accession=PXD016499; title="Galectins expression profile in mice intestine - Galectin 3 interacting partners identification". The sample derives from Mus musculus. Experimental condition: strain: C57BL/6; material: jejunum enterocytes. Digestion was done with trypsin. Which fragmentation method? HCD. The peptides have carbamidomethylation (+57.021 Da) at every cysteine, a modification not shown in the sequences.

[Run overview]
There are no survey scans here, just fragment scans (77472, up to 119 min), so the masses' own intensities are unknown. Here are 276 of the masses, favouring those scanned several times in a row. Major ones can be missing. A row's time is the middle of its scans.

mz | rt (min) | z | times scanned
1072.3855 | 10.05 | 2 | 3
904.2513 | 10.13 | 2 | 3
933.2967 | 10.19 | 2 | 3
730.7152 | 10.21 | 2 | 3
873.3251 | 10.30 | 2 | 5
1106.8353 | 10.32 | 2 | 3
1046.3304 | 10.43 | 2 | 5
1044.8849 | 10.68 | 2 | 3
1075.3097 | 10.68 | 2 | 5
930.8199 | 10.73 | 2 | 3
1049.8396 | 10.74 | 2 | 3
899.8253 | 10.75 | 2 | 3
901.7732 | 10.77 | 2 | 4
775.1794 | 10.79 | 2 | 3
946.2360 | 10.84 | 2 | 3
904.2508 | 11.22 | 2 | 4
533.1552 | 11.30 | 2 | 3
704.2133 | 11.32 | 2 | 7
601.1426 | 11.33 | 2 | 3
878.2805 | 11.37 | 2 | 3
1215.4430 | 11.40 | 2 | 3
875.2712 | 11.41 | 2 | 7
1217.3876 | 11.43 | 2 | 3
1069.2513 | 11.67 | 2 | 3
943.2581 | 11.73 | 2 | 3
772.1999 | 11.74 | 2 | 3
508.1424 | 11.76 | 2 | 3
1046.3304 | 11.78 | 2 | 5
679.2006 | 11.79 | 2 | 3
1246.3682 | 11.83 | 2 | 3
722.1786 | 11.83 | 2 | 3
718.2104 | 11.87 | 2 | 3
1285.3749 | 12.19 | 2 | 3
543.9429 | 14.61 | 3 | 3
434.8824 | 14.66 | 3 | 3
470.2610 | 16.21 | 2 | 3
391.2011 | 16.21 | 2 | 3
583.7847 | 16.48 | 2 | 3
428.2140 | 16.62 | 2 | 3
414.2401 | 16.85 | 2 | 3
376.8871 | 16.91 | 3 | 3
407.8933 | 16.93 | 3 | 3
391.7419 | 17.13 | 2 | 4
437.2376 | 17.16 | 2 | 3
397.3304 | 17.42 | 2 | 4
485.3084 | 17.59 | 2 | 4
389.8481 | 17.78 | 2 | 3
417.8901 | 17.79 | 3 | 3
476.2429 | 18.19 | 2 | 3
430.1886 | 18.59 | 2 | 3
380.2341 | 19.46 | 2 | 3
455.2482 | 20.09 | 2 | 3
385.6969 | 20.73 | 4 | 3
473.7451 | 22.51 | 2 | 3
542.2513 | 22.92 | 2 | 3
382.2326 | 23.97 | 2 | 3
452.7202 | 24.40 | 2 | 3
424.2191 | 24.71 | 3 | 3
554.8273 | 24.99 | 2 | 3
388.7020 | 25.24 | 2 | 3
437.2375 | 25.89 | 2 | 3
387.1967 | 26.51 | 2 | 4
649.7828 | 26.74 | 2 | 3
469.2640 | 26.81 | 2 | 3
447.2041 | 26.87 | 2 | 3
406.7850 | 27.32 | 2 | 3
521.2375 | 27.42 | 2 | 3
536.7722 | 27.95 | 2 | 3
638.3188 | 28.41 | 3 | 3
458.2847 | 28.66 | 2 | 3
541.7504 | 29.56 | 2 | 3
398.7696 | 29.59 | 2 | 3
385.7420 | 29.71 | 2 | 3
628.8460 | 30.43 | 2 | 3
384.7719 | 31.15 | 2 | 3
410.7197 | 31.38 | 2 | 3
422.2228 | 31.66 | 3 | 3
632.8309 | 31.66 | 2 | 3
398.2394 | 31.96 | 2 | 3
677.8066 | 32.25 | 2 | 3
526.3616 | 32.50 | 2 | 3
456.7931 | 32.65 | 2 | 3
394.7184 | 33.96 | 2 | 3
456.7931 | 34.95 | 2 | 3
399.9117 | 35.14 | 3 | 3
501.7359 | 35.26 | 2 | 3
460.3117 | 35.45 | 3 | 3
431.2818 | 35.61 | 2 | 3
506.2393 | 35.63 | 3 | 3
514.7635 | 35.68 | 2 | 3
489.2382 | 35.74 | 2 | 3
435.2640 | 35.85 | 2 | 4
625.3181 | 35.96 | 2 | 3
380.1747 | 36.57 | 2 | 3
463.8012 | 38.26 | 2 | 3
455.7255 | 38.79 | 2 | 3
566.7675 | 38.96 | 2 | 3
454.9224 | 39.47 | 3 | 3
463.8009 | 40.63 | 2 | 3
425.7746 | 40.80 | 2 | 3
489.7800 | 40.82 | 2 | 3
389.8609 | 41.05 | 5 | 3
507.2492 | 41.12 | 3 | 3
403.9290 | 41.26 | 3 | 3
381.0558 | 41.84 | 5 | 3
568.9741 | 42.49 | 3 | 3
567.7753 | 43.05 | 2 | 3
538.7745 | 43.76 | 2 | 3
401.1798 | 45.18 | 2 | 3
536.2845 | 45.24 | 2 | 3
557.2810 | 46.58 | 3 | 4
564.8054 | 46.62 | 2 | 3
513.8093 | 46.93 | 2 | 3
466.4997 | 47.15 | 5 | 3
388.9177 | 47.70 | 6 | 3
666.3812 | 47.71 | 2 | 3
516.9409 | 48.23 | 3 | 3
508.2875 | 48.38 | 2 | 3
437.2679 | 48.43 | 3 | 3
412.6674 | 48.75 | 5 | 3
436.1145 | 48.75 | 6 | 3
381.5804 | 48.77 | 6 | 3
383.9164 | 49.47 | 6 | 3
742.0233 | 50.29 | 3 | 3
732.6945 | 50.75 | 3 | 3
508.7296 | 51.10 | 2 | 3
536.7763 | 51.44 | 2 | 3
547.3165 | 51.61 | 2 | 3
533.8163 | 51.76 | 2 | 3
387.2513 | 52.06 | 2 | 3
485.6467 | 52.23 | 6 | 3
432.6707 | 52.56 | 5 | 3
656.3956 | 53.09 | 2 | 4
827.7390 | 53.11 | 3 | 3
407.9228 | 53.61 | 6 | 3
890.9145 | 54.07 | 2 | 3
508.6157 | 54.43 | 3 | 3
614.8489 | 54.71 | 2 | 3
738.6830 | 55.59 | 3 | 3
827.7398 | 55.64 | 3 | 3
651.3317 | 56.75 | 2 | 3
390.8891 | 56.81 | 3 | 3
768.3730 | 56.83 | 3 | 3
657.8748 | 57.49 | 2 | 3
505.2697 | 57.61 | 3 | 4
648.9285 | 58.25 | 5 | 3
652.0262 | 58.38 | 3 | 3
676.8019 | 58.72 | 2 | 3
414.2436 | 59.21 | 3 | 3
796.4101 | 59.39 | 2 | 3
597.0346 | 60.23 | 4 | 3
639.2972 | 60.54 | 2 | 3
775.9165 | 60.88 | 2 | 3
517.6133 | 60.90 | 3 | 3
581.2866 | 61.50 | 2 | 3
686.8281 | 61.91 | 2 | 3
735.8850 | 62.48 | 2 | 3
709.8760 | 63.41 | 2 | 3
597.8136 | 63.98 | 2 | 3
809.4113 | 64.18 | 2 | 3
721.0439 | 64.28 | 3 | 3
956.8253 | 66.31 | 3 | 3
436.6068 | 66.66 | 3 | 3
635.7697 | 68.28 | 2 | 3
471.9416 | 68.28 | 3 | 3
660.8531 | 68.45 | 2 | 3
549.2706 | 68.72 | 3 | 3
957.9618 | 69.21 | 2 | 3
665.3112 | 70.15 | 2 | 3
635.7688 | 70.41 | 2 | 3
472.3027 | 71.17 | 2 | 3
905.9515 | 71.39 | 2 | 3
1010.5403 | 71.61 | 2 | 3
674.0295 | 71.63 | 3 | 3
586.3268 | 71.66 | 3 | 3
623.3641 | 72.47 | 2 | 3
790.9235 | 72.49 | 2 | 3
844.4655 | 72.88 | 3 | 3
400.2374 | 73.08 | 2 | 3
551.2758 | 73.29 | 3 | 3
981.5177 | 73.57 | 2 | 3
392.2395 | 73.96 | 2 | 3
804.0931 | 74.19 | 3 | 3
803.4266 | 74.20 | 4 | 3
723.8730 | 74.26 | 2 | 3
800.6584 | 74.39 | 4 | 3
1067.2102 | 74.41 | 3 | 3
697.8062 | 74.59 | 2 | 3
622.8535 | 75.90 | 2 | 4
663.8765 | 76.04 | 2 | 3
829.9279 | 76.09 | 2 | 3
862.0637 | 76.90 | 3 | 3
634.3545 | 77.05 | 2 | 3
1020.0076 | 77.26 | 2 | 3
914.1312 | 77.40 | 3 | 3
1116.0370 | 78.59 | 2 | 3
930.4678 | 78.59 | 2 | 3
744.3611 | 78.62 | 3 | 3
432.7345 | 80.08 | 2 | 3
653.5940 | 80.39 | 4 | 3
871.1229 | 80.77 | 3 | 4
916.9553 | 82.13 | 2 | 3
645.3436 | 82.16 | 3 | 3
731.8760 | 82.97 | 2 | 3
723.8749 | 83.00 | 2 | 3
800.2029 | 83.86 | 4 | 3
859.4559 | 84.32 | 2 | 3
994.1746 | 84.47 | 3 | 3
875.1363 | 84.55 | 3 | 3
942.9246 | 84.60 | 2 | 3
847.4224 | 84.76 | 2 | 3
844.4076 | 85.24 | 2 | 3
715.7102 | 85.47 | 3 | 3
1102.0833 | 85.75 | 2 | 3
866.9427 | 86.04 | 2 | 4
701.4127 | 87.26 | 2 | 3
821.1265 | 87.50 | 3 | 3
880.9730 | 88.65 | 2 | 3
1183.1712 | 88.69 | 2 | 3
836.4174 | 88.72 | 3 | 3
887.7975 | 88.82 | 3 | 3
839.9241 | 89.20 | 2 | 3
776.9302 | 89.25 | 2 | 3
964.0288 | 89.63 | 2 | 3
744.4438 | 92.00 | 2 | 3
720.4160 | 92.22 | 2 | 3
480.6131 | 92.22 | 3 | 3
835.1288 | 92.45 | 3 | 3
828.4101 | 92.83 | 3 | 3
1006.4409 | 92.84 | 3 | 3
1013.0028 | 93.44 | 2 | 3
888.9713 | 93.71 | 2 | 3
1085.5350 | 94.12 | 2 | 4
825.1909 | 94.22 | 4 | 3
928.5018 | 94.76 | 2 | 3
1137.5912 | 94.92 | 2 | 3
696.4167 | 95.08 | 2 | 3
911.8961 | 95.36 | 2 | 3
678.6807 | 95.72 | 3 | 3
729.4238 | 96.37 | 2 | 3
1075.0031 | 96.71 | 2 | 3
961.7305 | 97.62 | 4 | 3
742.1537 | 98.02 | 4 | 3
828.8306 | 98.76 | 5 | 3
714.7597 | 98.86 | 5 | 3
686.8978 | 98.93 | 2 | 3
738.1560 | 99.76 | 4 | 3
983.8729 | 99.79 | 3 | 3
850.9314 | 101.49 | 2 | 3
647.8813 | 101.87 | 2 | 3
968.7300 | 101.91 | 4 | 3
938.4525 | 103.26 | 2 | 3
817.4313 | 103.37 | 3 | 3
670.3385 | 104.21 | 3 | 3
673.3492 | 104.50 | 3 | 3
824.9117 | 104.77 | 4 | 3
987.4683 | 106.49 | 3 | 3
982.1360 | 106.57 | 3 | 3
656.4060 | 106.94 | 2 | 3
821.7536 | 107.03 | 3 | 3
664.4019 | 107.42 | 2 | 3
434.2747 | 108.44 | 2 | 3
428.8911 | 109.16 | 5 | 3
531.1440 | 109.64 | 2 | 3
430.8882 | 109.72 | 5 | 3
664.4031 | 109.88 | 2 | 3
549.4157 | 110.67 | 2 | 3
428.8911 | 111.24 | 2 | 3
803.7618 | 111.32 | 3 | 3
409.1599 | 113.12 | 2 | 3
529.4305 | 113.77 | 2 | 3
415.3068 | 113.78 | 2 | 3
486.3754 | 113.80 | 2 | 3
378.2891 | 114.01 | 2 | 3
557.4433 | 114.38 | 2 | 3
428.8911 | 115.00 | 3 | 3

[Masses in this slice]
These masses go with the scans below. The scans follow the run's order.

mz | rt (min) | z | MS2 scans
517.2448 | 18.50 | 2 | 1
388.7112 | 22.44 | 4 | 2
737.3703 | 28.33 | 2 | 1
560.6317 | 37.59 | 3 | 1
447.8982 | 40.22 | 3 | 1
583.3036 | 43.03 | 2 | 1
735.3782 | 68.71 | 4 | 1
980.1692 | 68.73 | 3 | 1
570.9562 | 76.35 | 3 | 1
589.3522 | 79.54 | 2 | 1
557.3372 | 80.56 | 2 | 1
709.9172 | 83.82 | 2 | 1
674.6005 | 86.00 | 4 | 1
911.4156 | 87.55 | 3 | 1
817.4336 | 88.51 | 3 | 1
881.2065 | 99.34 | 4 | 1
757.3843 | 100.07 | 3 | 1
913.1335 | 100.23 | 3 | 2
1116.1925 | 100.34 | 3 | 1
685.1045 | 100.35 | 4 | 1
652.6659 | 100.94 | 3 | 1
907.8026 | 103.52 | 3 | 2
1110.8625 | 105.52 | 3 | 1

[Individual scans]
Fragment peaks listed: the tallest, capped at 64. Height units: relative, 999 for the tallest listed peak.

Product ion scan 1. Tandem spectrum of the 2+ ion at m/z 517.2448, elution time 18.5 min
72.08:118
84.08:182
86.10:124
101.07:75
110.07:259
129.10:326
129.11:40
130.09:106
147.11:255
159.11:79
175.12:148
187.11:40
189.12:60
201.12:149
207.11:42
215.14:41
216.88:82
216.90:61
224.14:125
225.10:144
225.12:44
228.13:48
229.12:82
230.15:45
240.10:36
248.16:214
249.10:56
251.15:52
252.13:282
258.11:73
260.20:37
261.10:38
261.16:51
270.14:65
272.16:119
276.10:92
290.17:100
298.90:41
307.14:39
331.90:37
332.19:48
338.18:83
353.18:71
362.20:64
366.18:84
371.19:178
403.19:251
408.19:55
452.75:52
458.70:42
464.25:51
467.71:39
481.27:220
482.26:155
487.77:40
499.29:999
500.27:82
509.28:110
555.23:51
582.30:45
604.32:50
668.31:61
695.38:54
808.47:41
Ion assignments:
147.11,y(1) +K
307.14,y(2) +C
408.19,y(3) +T
555.23,y(4) +M(ox)
668.31,y(5) +L
403.19,y(6)++ +H
467.71,y(7)++ +E
229.12,b(2) +VE
366.18,b(3) +H
129.10,y(1)-H2O
130.09,y(1)-NH3
371.19,y(6)-CH4SO++
458.70,y(7)-H2O++
201.12,a(2)
338.18,a(3)
72.08,imm(V)
84.08,imm(K-NH3)
86.10,imm(L/I)
110.07,imm(H)
Leading candidate: VEHLM(ox)TCK
Certainty: firm

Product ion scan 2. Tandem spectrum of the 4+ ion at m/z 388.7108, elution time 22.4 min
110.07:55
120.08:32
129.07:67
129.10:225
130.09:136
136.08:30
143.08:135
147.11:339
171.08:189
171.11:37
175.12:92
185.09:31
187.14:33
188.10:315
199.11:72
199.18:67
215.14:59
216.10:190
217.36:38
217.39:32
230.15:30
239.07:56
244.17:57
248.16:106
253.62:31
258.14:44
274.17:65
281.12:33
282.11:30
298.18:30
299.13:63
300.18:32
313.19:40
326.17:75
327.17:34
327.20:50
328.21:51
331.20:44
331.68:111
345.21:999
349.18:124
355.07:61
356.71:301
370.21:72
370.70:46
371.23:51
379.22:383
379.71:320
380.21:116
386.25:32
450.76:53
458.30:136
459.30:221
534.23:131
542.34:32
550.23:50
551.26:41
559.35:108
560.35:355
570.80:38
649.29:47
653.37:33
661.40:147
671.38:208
Ion assignments: no ion series assigned
Leading candidate: unknown

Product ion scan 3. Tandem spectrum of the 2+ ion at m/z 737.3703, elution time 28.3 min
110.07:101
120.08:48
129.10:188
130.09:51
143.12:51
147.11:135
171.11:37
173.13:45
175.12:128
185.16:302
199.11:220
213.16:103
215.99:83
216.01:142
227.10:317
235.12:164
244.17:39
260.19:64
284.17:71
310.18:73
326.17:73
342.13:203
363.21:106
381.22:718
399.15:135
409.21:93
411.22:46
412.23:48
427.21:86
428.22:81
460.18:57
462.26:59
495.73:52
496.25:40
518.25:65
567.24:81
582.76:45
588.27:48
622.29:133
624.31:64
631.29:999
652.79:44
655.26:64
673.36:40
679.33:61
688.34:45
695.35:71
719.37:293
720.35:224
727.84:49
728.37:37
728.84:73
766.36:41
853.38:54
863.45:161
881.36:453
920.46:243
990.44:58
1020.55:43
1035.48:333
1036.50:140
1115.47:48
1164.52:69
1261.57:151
Ion assignments: no ion series assigned
Leading candidate: not identified

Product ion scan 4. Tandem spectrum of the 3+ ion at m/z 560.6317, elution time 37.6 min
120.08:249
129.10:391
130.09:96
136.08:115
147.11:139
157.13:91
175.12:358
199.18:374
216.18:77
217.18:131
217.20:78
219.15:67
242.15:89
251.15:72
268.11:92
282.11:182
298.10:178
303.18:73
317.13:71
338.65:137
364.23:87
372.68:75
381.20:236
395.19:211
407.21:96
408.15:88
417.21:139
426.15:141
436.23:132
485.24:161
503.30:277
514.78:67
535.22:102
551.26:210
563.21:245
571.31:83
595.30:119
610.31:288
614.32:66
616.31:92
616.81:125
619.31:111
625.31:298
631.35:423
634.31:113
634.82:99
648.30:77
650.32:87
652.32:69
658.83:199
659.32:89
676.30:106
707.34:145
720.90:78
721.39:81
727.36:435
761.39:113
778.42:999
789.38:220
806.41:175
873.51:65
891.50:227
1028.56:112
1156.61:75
Ion assignments:
175.12,y(1) +R
303.18,y(2) +Q
503.30,y(4) +SI
631.35,y(5) +Q
778.42,y(6) +F
891.50,y(7) +I
1028.56,y(8) +H
514.78,y(8)++
1156.61,y(9) +Q
658.83,y(10)++ +C
727.36,y(11)++ +H
485.24,y(11)+++
364.23,b(3) +LIH
652.32,b(5) +CQ
789.38,b(6) +H
395.19,b(6)++
614.32,y(5)-NH3
761.39,y(6)-NH3
381.20,y(6)-NH3++
650.32,y(10)-NH3++
634.31,b(5)-H2O
199.18,a(2)
242.15,internal-IQ
251.15,internal-IH
298.10,internal-HC
426.15,internal-HCQ
563.21,internal-HCQH
120.08,imm(F)
Leading candidate: LIHCQHIFQSIQR
Certainty: firm

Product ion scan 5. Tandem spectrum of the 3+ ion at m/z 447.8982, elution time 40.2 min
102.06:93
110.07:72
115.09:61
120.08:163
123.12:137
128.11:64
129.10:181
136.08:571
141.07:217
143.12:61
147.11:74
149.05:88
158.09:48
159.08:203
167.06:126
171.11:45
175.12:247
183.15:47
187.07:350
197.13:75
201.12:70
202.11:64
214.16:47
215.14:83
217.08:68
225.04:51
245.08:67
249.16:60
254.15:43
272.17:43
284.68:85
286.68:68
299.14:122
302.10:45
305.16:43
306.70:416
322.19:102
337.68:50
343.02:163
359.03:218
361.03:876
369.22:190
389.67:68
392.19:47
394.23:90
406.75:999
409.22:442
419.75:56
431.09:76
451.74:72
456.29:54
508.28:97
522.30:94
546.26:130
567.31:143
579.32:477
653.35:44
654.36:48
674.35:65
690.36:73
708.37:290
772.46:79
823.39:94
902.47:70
Ion assignments:
175.12,y(1) +R
546.26,y(4) +ENQ
674.35,y(5) +K
337.68,y(5)++
394.23,y(6)++ +L
902.47,y(7) +D
451.74,y(7)++
508.28,y(8)++ +L
158.09,y(1)-NH3
299.14,a(2)
102.06,imm(E)
136.08,imm(Y)
Leading candidate: YYLDLKENQR
Certainty: firm
Likely also present: ADEGISFR, charge 2, m/z 447.72; its peaks: b(2) 187.07, y(2) 322.19, y(3) 409.22, y(4) 522.30, y(5) 579.32, y(6) 708.37, y(7) 823.39

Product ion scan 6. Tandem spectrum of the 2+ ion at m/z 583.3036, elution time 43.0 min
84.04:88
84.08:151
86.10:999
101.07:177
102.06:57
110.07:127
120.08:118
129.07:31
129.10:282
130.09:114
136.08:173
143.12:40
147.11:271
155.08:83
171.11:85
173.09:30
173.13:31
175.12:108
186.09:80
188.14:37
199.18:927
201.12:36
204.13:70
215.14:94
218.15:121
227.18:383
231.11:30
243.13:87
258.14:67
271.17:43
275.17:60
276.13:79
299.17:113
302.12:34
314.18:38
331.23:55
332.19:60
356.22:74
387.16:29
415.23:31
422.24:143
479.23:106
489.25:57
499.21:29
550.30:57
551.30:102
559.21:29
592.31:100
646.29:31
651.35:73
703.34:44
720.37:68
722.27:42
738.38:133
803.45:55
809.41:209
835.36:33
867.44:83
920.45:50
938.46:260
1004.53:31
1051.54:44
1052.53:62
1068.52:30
Ion assignments:
147.11,y(1) +K
204.13,y(2) +G
332.19,y(3) +Q
479.23,y(4) +M(ox)
592.31,y(5) +L
720.37,y(6) +Q
867.44,y(7) +F
171.11,b(2) +IG
299.17,b(3) +Q
129.10,y(1)-H2O
130.09,y(1)-NH3
415.23,y(4)-CH4SO
703.34,y(6)-NH3
143.12,a(2)
271.17,a(3)
551.30,precursor-CH4SO++
84.04,imm(Q-NH3)
84.08,imm(K-NH3)
86.10,imm(L/I)
101.07,imm(Q)
120.08,imm(F)
Leading candidate: IGQFQLM(ox)QGK
Certainty: firm
Likely also present: LLEASTQFQK, charge 2, m/z 582.82; its peaks: b(2) 227.18, y(2) 275.17, b(3) 356.22, y(3) 422.24, y(4) 550.30, y(5) 651.35, y(6) 738.38, y(7) 809.41, y(8) 938.46, y(9) 1051.54

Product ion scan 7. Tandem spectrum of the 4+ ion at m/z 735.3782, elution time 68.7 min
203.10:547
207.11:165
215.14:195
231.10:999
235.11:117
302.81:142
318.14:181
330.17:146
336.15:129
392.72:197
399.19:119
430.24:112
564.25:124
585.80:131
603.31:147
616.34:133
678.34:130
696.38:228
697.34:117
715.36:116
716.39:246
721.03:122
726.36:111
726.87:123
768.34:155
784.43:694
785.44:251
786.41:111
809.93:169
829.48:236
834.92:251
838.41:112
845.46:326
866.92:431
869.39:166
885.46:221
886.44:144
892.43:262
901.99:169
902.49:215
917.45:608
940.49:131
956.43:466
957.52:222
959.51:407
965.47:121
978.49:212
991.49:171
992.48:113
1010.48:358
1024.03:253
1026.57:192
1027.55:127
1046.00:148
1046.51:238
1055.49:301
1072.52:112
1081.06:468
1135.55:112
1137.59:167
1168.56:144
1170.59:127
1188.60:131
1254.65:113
Ion assignments:
430.24,y(4)
616.34,y(6) +SV
784.43,y(8) +PA
392.72,y(8)++
1026.57,y(11) +GGK
696.38,y(14)++ +HDI
809.93,y(16)++ +NI
845.46,y(17)++ +A
901.99,y(18)++ +L
959.51,y(19)++ +D
1024.03,y(20)++ +E
1081.06,y(21)++ +N
721.03,y(21)+++
1137.59,y(22)++ +L
231.10,b(2) +TE
330.17,b(3) +V
892.43,b(8)
207.11,y(4)-NH3++
399.19,b(4)-H2O
203.10,a(2)
215.14,internal-TL
235.11,internal-SF
318.14,internal-SFT-H2O
336.15,internal-SFT
902.49,y(18)++ isotope
Leading candidate: TEVSFTLNEDLANIHDIGGKPASVSAPR
Certainty: firm
Likely also present: LAWTGIQEHLVSTGFNQM(ox)R, charge 3, m/z 735.37; its peaks: y(4) 564.25, y(6) 768.34, y(7) 869.39, y(8) 956.43, y(9) 1055.49

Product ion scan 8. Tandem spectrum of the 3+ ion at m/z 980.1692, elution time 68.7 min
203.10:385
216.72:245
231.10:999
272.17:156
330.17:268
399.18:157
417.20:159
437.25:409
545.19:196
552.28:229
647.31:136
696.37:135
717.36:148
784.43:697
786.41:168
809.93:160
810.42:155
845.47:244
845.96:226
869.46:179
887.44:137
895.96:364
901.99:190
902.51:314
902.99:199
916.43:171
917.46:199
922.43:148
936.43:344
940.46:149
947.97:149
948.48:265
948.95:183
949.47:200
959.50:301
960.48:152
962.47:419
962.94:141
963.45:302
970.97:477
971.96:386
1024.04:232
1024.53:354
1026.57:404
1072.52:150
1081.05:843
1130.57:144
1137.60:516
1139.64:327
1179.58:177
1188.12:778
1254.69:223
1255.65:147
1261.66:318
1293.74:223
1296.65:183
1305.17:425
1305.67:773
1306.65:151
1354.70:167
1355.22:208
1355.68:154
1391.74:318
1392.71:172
Same neutral mass as scan 7, at another charge and at about the same time. Recurring here: that scan's y(14)++, y(16)++, y(17)++, y(18)++, y(19)++, y(20)++, y(21)++ and y(22)++.
Ion assignments:
272.17,y(2) +PR
784.43,y(8)
1026.57,y(11) +GGK
1139.64,y(12) +I
1254.69,y(13) +D
1391.74,y(14) +H
696.37,y(14)++
809.93,y(16)++ +NI
845.47,y(17)++ +A
901.99,y(18)++ +L
959.50,y(19)++ +D
1024.04,y(20)++ +E
1081.05,y(21)++ +N
1137.60,y(22)++ +L
1188.12,y(23)++ +T
1261.66,y(24)++ +F
1305.17,y(25)++ +S
1354.70,y(26)++ +V
231.10,b(2) +TE
330.17,b(3) +V
417.20,b(4) +S
1072.52,y(21)-NH3++
1179.58,y(23)-NH3++
1296.65,y(25)-NH3++
399.18,b(4)-H2O
647.31,b(6)-H2O
947.97,b(17)-H2O++
203.10,a(2)
948.48,b(17)-H2O++ isotope
1305.67,y(25)++ isotope
Leading candidate: TEVSFTLNEDLANIHDIGGKPASVSAPR
Certainty: firm

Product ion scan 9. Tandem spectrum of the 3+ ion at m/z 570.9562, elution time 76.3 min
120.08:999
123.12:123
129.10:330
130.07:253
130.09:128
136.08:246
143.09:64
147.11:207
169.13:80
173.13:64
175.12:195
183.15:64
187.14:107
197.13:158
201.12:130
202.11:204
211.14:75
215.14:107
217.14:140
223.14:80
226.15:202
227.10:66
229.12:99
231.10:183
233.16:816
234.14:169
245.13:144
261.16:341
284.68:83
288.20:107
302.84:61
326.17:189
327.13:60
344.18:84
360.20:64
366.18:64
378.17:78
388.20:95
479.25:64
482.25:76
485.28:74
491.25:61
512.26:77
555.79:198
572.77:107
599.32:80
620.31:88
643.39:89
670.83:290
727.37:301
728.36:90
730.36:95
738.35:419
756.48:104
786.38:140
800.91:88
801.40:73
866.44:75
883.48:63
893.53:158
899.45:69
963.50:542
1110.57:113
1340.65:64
Ion assignments: no ion series assigned
Leading candidate: unidentified

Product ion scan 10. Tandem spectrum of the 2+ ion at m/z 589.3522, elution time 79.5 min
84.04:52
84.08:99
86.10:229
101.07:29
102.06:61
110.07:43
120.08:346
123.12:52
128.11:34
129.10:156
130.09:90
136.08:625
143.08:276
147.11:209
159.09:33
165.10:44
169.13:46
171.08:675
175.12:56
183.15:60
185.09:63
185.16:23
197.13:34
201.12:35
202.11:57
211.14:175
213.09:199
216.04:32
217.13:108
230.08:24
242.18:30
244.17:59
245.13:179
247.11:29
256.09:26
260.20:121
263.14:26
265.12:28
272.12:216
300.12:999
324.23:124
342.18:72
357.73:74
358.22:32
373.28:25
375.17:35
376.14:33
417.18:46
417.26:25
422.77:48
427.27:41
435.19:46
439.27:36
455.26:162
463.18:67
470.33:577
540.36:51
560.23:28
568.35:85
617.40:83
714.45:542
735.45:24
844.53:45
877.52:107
Ion assignments:
147.11,y(1) +K
844.53,y(8)
422.77,y(8)++
129.10,y(1)-H2O
130.09,y(1)-NH3
84.08,imm(K-NH3)
86.10,imm(L/I)
120.08,imm(F)
136.08,imm(Y)
Leading candidate: LGYPFVIIAGK
Certainty: tentative

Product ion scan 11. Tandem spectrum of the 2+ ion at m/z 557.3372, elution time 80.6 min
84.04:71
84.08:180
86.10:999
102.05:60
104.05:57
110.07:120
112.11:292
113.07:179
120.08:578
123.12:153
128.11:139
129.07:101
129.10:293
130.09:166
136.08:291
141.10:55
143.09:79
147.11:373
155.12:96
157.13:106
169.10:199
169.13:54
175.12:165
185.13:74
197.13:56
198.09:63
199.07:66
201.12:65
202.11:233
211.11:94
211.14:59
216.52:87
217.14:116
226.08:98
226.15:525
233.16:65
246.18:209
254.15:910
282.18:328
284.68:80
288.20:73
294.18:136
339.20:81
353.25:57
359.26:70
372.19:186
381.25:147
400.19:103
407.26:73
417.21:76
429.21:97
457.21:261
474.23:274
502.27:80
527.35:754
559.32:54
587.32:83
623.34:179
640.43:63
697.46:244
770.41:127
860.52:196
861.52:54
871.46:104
Ion assignments:
147.11,y(1) +K
246.18,y(2) +V
359.26,y(3) +I
527.35,y(5) +PA
640.43,y(6) +I
697.46,y(7) +G
860.52,y(8) +Y
254.15,b(2) +(+26)-LN
417.21,b(3) +Y
474.23,b(4) +G
587.32,b(5) +I
129.10,y(1)-H2O
130.09,y(1)-NH3
400.19,b(3)-NH3
457.21,b(4)-NH3
112.11,a(1)
226.15,a(2)
559.32,a(5)
141.10,internal-PA-CO
157.13,internal-AI-CO
169.10,internal-PA
185.13,internal-AI
211.14,internal-IP
282.18,internal-IPA
339.20,internal-GIPA
381.25,internal-PAIV
84.08,imm(K-NH3)
86.10,imm(L/I)
136.08,imm(Y)
Leading candidate: (+26)-LNYGIPAIVK
Certainty: good

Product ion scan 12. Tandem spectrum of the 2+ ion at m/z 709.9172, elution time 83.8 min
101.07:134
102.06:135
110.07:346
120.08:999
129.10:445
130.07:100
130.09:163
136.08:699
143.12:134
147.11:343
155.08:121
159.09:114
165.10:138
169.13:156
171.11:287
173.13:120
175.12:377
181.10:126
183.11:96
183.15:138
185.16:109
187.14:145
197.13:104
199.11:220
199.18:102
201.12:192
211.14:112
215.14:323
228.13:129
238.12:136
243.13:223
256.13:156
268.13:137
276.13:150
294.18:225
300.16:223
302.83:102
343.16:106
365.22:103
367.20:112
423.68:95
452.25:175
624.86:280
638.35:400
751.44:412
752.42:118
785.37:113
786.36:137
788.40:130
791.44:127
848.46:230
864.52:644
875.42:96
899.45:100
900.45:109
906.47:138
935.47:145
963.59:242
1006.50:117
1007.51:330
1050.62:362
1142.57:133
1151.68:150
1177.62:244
Ion assignments:
147.11,y(1) +K
294.18,y(2) +F
365.22,y(3) +A
452.25,y(4) +S
638.35,y(6) +SV
751.44,y(7) +L
864.52,y(8) +L
963.59,y(9) +V
1050.62,y(10) +S
624.86,y(12)++ +PT
171.11,b(2) +LG
129.10,y(1)-H2O
130.09,y(1)-NH3
143.12,a(2)
238.12,internal-GPT-H2O
256.13,internal-GPT
343.16,internal-GPTS
120.08,imm(F)
Leading candidate: LGPTSVLLSVSAFK
Certainty: firm

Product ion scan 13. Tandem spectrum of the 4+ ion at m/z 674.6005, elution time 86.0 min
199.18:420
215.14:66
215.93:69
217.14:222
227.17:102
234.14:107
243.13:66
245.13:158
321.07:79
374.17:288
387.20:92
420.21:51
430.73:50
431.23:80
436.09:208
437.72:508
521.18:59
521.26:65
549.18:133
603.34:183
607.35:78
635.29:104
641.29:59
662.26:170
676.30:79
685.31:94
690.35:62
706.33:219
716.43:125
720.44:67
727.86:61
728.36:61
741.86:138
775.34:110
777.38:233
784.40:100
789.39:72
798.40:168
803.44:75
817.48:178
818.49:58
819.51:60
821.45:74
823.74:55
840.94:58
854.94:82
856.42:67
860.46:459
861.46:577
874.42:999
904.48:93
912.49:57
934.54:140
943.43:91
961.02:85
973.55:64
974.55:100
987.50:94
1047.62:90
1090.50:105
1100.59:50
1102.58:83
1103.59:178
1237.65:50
Ion assignments:
234.14,y(2) +SK
420.21,y(4) +GE
521.26,y(5) +T
706.33,y(7) +AN
777.38,y(8) +A
874.42,y(9) +P
437.72,y(9)++
987.50,y(10) +I
1100.59,y(11) +L
1237.65,y(12) +H
904.48,y(17)++
961.02,y(18)++ +L
823.74,y(22)+++
227.17,b(2) +LI
387.20,b(3) +C
662.26,b(5) +CD
775.34,b(6) +I
798.40,b(13)++
854.94,b(14)++ +L
856.42,y(9)-H2O
789.39,b(13)-H2O++
199.18,a(2)
321.07,internal-CC
436.09,internal-CCD
549.18,internal-ICCD
Leading candidate: LICCDILDVLDKHLIPAANTGESK
Certainty: firm

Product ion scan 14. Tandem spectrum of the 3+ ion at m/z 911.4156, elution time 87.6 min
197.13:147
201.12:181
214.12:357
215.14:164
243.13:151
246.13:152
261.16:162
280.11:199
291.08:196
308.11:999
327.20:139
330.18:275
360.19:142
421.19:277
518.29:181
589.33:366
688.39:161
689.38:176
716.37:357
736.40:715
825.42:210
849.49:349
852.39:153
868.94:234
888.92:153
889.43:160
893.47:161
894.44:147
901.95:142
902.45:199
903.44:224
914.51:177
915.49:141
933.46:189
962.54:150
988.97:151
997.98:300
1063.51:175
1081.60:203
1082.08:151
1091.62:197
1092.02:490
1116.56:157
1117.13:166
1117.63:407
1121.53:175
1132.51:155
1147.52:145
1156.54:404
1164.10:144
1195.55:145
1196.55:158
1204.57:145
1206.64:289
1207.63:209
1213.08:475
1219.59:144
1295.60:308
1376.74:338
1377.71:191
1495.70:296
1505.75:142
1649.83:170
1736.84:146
Ion assignments:
518.29,y(4)
589.33,y(5) +A
736.40,y(6) +F
849.49,y(7) +I
1091.62,y(9) +EL
1206.64,y(10) +D
1376.74,y(12) +GL
1649.83,y(15) +GSE
825.42,y(15)++
1736.84,y(16) +S
868.94,y(16)++
933.46,y(17)++ +E
997.98,y(18)++ +E
1063.51,y(19)++ +M
1092.02,y(20)++ +G
1156.54,y(21)++ +E
1213.08,y(22)++ +L
308.11,b(2) +FC
421.19,b(3) +L
360.19,y(6)-NH3++
988.97,y(18)-H2O++
1147.52,y(21)-H2O++
1204.57,y(22)-NH3++
280.11,a(2)
215.14,internal-LE-CO
243.13,internal-LE
Leading candidate: FCLEGMEESGSEGLDELIFAQKDK
Certainty: firm
Likely also present: NVISLTENVEEFWNK, charge 2, m/z 911.45; its peaks: b(2) 214.12, y(2) 261.16, b(3) 327.20, y(6) 852.39, y(10) 1295.60, y(12) 1495.70

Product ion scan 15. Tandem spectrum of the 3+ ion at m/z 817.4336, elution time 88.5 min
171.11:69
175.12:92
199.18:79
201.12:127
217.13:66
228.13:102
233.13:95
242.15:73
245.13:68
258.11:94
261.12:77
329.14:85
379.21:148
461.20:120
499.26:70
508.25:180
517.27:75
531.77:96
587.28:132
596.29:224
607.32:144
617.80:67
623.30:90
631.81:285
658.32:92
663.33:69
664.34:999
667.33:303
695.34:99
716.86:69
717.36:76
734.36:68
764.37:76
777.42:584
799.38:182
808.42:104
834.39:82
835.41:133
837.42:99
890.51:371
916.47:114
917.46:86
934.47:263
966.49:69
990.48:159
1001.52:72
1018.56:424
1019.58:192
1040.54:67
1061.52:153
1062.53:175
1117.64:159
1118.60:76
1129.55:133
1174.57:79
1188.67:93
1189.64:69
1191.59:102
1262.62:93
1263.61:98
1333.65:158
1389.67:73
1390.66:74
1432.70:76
Ion assignments:
379.21,y(3) +GRF
508.25,y(4) +E
607.32,y(5) +V
664.34,y(6) +G
777.42,y(7) +L
890.51,y(8) +L
1018.56,y(9) +Q
1117.64,y(10) +V
1188.67,y(11) +A
499.26,b(5)
764.37,b(7) +HQ
835.41,b(8) +A
934.47,b(9) +V
1062.53,b(10) +Q
531.77,b(10)++
596.29,b(11)++ +E
1262.62,b(12) +A
631.81,b(12)++
1333.65,b(13) +A
667.33,b(13)++
716.86,b(14)++ +V
837.42,b(16)++ +QL
916.47,b(9)-H2O
587.28,b(11)-H2O++
623.30,b(12)-NH3++
658.32,b(13)-H2O++
201.12,a(2)
171.11,internal-AV
228.13,internal-VQ
242.15,internal-QL
258.11,internal-QE
329.14,internal-QEA
717.36,b(14)++ isotope
Leading candidate: EVGNVHQAVQEAAVQLLGVEGRF
Certainty: firm

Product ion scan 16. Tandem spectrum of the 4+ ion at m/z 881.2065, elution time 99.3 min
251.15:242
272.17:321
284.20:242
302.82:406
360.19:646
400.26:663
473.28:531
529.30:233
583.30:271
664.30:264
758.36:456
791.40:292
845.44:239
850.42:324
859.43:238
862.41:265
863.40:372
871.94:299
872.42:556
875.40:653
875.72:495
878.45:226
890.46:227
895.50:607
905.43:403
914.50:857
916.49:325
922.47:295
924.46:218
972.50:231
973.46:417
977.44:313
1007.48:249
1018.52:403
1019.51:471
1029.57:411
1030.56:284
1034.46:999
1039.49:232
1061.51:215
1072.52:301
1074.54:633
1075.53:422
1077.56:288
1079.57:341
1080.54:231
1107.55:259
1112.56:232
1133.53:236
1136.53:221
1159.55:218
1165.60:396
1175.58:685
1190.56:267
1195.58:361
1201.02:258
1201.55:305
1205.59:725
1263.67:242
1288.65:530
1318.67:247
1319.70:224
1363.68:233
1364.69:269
Ion assignments:
862.41,y(9)
977.44,y(10) +D
1034.46,y(11) +G
1133.53,y(12) +V
1190.56,y(13) +G
251.15,b(2) +HL
905.43,b(8)
1018.52,b(9) +I
1165.60,b(10) +F
583.30,b(10)++
895.50,b(16)++
Leading candidate: HLVDPIDDIFLAAQKIPGISSTGVGDGGNELGMGK
Certainty: good

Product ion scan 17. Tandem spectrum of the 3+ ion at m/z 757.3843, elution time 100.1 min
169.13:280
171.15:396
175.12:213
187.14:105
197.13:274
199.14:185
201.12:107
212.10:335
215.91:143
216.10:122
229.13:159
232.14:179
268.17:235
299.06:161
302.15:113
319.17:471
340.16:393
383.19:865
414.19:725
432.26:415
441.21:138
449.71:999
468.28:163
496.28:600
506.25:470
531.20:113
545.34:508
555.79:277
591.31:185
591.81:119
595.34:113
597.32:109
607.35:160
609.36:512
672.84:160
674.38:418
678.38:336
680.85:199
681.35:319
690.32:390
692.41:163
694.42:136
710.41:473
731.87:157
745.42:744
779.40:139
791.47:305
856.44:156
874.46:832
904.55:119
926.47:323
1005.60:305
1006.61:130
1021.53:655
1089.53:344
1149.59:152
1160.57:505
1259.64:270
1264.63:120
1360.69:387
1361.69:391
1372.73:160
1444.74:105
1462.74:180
Ion assignments:
175.12,y(1) +R
779.40,y(6)
926.47,y(7) +F
1089.53,y(8) +Y
1160.57,y(9) +A
1259.64,y(10) +V
1372.73,y(11) +L
690.32,b(5)
414.19,b(6)++ +H
449.71,b(7)++ +A
506.25,b(8)++ +L
555.79,b(9)++ +V
591.31,b(10)++ +A
672.84,b(11)++ +Y
Leading candidate: (ac)-RNDYVHALVAYFNIEFTR
Certainty: tentative

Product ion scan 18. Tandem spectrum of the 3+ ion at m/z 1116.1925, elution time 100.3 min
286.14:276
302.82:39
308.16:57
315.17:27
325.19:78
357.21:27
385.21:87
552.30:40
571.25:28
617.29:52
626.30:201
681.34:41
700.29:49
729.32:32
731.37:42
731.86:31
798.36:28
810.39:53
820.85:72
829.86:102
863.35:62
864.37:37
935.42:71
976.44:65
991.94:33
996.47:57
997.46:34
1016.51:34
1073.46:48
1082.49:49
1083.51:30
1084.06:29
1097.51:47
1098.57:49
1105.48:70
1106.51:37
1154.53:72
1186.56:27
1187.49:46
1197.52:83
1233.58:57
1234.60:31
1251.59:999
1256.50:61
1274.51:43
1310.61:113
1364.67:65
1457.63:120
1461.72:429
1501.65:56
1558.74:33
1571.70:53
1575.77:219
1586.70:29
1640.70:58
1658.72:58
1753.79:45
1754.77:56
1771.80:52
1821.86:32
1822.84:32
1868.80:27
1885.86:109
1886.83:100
Ion assignments:
552.30,y(4)
681.34,y(5) +E
810.39,y(6) +E
996.47,y(7) +W
1097.51,y(8) +T
1154.53,y(9) +G
1251.59,y(10) +P
626.30,y(10)++
1364.67,y(11) +L
1461.72,y(12) +P
731.37,y(12)++
1575.77,y(13) +N
286.14,b(3) +DVA
385.21,b(4) +V
798.36,b(7) +SYY
935.42,b(8) +H
1082.49,b(9) +F
1197.52,b(10) +D
1310.61,b(11) +L
1457.63,b(12) +M(ox)
729.32,b(12)++
1571.70,b(13) +N
1658.72,b(14) +S
829.86,b(14)++
1771.80,b(15) +I
1885.86,b(16) +N
991.94,b(17)++ +P
1233.58,y(10)-H2O
1558.74,y(13)-NH3
617.29,b(6)-H2O
1640.70,b(14)-H2O
820.85,b(14)-H2O++
1753.79,b(15)-H2O
1754.77,b(15)-NH3
1868.80,b(16)-NH3
357.21,a(4)
315.17,internal-NSI
325.19,internal-INP
571.25,internal-PGTWE
Leading candidate: DVAVSYYHFDLM(ox)NSINPLPGTWEEYLEK
Certainty: firm

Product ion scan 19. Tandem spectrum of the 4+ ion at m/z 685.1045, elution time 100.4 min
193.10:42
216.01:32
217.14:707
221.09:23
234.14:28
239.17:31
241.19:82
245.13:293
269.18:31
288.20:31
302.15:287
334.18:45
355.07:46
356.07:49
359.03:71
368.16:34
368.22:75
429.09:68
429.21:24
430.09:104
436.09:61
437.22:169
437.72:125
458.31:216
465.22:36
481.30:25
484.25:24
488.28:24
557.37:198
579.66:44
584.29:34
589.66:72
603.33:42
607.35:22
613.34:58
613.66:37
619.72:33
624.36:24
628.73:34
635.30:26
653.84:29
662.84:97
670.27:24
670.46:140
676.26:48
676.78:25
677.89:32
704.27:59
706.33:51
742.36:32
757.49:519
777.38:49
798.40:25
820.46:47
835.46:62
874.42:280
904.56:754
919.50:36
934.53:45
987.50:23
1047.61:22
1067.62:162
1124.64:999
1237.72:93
Ion assignments:
234.14,y(2) +SK
635.30,y(6)
706.33,y(7) +A
777.38,y(8) +A
874.42,y(9) +P
437.72,y(9)++
987.50,y(10) +I
269.18,b(2) +(ac)-LI
429.21,b(3) +C
704.27,b(5) +CD
584.29,b(14)+++
742.36,b(12)-NH3++
241.19,a(2)
Leading candidate: (ac)-LICCDILDVLDKHLIPAANTGESK
Certainty: tentative

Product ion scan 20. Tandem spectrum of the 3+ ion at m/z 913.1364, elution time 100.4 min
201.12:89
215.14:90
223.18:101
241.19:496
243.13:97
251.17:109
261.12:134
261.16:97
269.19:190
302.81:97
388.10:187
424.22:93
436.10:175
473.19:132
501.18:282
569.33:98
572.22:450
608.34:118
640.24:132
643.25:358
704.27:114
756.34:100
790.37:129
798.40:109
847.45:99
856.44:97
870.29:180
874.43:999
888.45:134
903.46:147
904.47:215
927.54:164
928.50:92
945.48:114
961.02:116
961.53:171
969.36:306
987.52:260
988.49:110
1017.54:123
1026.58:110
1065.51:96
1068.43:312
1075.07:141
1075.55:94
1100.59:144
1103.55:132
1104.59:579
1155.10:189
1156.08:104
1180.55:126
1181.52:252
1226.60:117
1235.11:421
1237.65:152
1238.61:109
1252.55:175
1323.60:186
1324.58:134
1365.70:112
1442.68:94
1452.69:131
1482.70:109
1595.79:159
Ion assignments: no ion series assigned
Leading candidate: unassigned

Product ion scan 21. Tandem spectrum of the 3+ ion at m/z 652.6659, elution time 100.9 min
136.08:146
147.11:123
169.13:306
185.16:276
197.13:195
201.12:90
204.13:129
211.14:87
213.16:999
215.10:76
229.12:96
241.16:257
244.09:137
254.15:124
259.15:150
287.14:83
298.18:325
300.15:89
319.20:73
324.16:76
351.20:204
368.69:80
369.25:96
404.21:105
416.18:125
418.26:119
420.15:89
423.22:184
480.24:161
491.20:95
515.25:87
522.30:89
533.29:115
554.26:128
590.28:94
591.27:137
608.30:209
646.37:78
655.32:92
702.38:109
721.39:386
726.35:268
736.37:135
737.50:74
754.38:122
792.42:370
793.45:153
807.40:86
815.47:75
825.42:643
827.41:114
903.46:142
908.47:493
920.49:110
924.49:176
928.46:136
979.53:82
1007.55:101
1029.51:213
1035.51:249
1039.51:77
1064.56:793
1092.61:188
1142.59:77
Ion assignments:
655.32,y(5)
726.35,y(6) +A
827.41,y(7) +T
928.46,y(8) +T
1029.51,y(9) +T
1142.59,y(10) +I
287.14,b(2) +(+26)-IM(ox)
416.18,b(3) +E
515.25,b(4) +V
259.15,a(2)
Leading candidate: (+26)-IM(ox)EVIDAITTTAQSHQR
Certainty: fair

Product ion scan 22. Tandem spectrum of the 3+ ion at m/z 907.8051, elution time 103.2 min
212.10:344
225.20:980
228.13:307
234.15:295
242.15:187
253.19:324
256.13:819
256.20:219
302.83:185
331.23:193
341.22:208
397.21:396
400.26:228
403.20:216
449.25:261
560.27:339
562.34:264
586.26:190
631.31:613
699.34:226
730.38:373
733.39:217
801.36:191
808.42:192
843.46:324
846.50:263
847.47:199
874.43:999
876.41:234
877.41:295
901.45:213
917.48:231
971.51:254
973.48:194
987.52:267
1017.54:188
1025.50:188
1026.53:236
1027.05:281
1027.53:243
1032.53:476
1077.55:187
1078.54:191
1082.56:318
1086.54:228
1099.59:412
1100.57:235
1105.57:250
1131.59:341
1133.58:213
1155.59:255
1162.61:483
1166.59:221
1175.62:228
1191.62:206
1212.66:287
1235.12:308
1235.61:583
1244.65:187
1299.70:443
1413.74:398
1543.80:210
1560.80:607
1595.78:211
Ion assignments:
234.15,y(2) +SK
874.43,y(9)
987.52,y(10) +I
1235.12,y(22)++
253.19,b(2) +(+26)-LI
801.36,b(6)
1244.65,b(22)++
1235.61,b(22)-H2O++
225.20,a(2)
Leading candidate: (+26)-LICCDILDVLDKHLIPAANTGESK
Certainty: speculative

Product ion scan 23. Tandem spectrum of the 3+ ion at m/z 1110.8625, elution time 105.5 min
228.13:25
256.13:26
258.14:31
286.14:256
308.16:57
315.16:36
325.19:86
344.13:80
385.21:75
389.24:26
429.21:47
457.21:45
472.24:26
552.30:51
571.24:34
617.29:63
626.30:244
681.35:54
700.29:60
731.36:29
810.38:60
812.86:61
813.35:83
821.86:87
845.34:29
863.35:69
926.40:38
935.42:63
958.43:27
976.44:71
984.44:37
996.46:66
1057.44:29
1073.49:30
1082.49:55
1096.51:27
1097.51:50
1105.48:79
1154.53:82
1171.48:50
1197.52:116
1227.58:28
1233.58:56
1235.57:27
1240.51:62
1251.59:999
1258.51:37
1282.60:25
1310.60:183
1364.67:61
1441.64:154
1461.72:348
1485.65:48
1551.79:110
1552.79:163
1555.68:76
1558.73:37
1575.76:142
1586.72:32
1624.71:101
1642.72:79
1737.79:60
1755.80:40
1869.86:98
Compared with scan 18, this peptide measures about 15.99 Da lighter. Recurring here: that scan's y(8), y(9), y(10), y(10)++, y(11), y(12), y(12)++ and y(13). Moved by the same mass, divided by the ion's charge: scan 18's b(12) to 1441.64, b(13) to 1555.68, b(14) to 1642.72, b(14)++ to 821.86, b(15) to 1755.80.
Ion assignments:
389.24,y(3) +LEK
552.30,y(4) +Y
681.35,y(5) +E
810.38,y(6) +E
996.46,y(7) +W
1097.51,y(8) +T
1154.53,y(9) +G
1251.59,y(10) +P
626.30,y(10)++
1364.67,y(11) +L
1461.72,y(12) +P
731.36,y(12)++
1575.76,y(13) +N
1558.73,y(26)++
286.14,b(3) +DVA
385.21,b(4) +V
472.24,b(5) +S
935.42,b(8) +YYH
1082.49,b(9) +F
1197.52,b(10) +D
1310.60,b(11) +L
1441.64,b(12) +M
1555.68,b(13) +N
1642.72,b(14) +S
821.86,b(14)++
1755.80,b(15) +I
1869.86,b(16) +N
1233.58,y(10)-H2O
617.29,b(6)-H2O
1624.71,b(14)-H2O
812.86,b(14)-H2O++
813.35,b(14)-NH3++
1737.79,b(15)-H2O
258.14,a(3)
1282.60,a(11)
228.13,internal-IN
256.13,internal-PGT
315.16,internal-NSI
325.19,internal-INP
700.29,internal-PGTWEE
Leading candidate: DVAVSYYHFDLMNSINPLPGTWEEYLEK
Certainty: firm

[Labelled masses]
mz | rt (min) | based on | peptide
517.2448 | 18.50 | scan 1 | VEHLM(ox)TCK
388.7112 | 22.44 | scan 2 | not assigned
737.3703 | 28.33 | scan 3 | not assigned
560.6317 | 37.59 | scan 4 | LIHCQHIFQSIQR
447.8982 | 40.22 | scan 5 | YYLDLKENQR
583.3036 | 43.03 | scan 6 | IGQFQLM(ox)QGK
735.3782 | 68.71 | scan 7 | TEVSFTLNEDLANIHDIGGKPASVSAPR
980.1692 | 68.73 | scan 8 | TEVSFTLNEDLANIHDIGGKPASVSAPR
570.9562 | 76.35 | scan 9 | not assigned
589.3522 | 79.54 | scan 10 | LGYPFVIIAGK (only a guess)
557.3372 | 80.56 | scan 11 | (+26)-LNYGIPAIVK
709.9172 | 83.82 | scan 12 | LGPTSVLLSVSAFK
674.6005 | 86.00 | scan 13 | LICCDILDVLDKHLIPAANTGESK
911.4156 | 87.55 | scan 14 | FCLEGMEESGSEGLDELIFAQKDK
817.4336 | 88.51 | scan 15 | EVGNVHQAVQEAAVQLLGVEGRF
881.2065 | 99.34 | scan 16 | HLVDPIDDIFLAAQKIPGISSTGVGDGGNELGMGK
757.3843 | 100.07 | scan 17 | (ac)-RNDYVHALVAYFNIEFTR (uncertain)
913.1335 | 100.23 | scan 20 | not assigned
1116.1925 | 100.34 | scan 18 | DVAVSYYHFDLM(ox)NSINPLPGTWEEYLEK
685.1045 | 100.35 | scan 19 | (ac)-LICCDILDVLDKHLIPAANTGESK (only a guess)
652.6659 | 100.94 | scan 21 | (+26)-IM(ox)EVIDAITTTAQSHQR (uncertain)
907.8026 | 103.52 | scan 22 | (+26)-LICCDILDVLDKHLIPAANTGESK (only a guess)
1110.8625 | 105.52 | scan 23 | DVAVSYYHFDLMNSINPLPGTWEEYLEK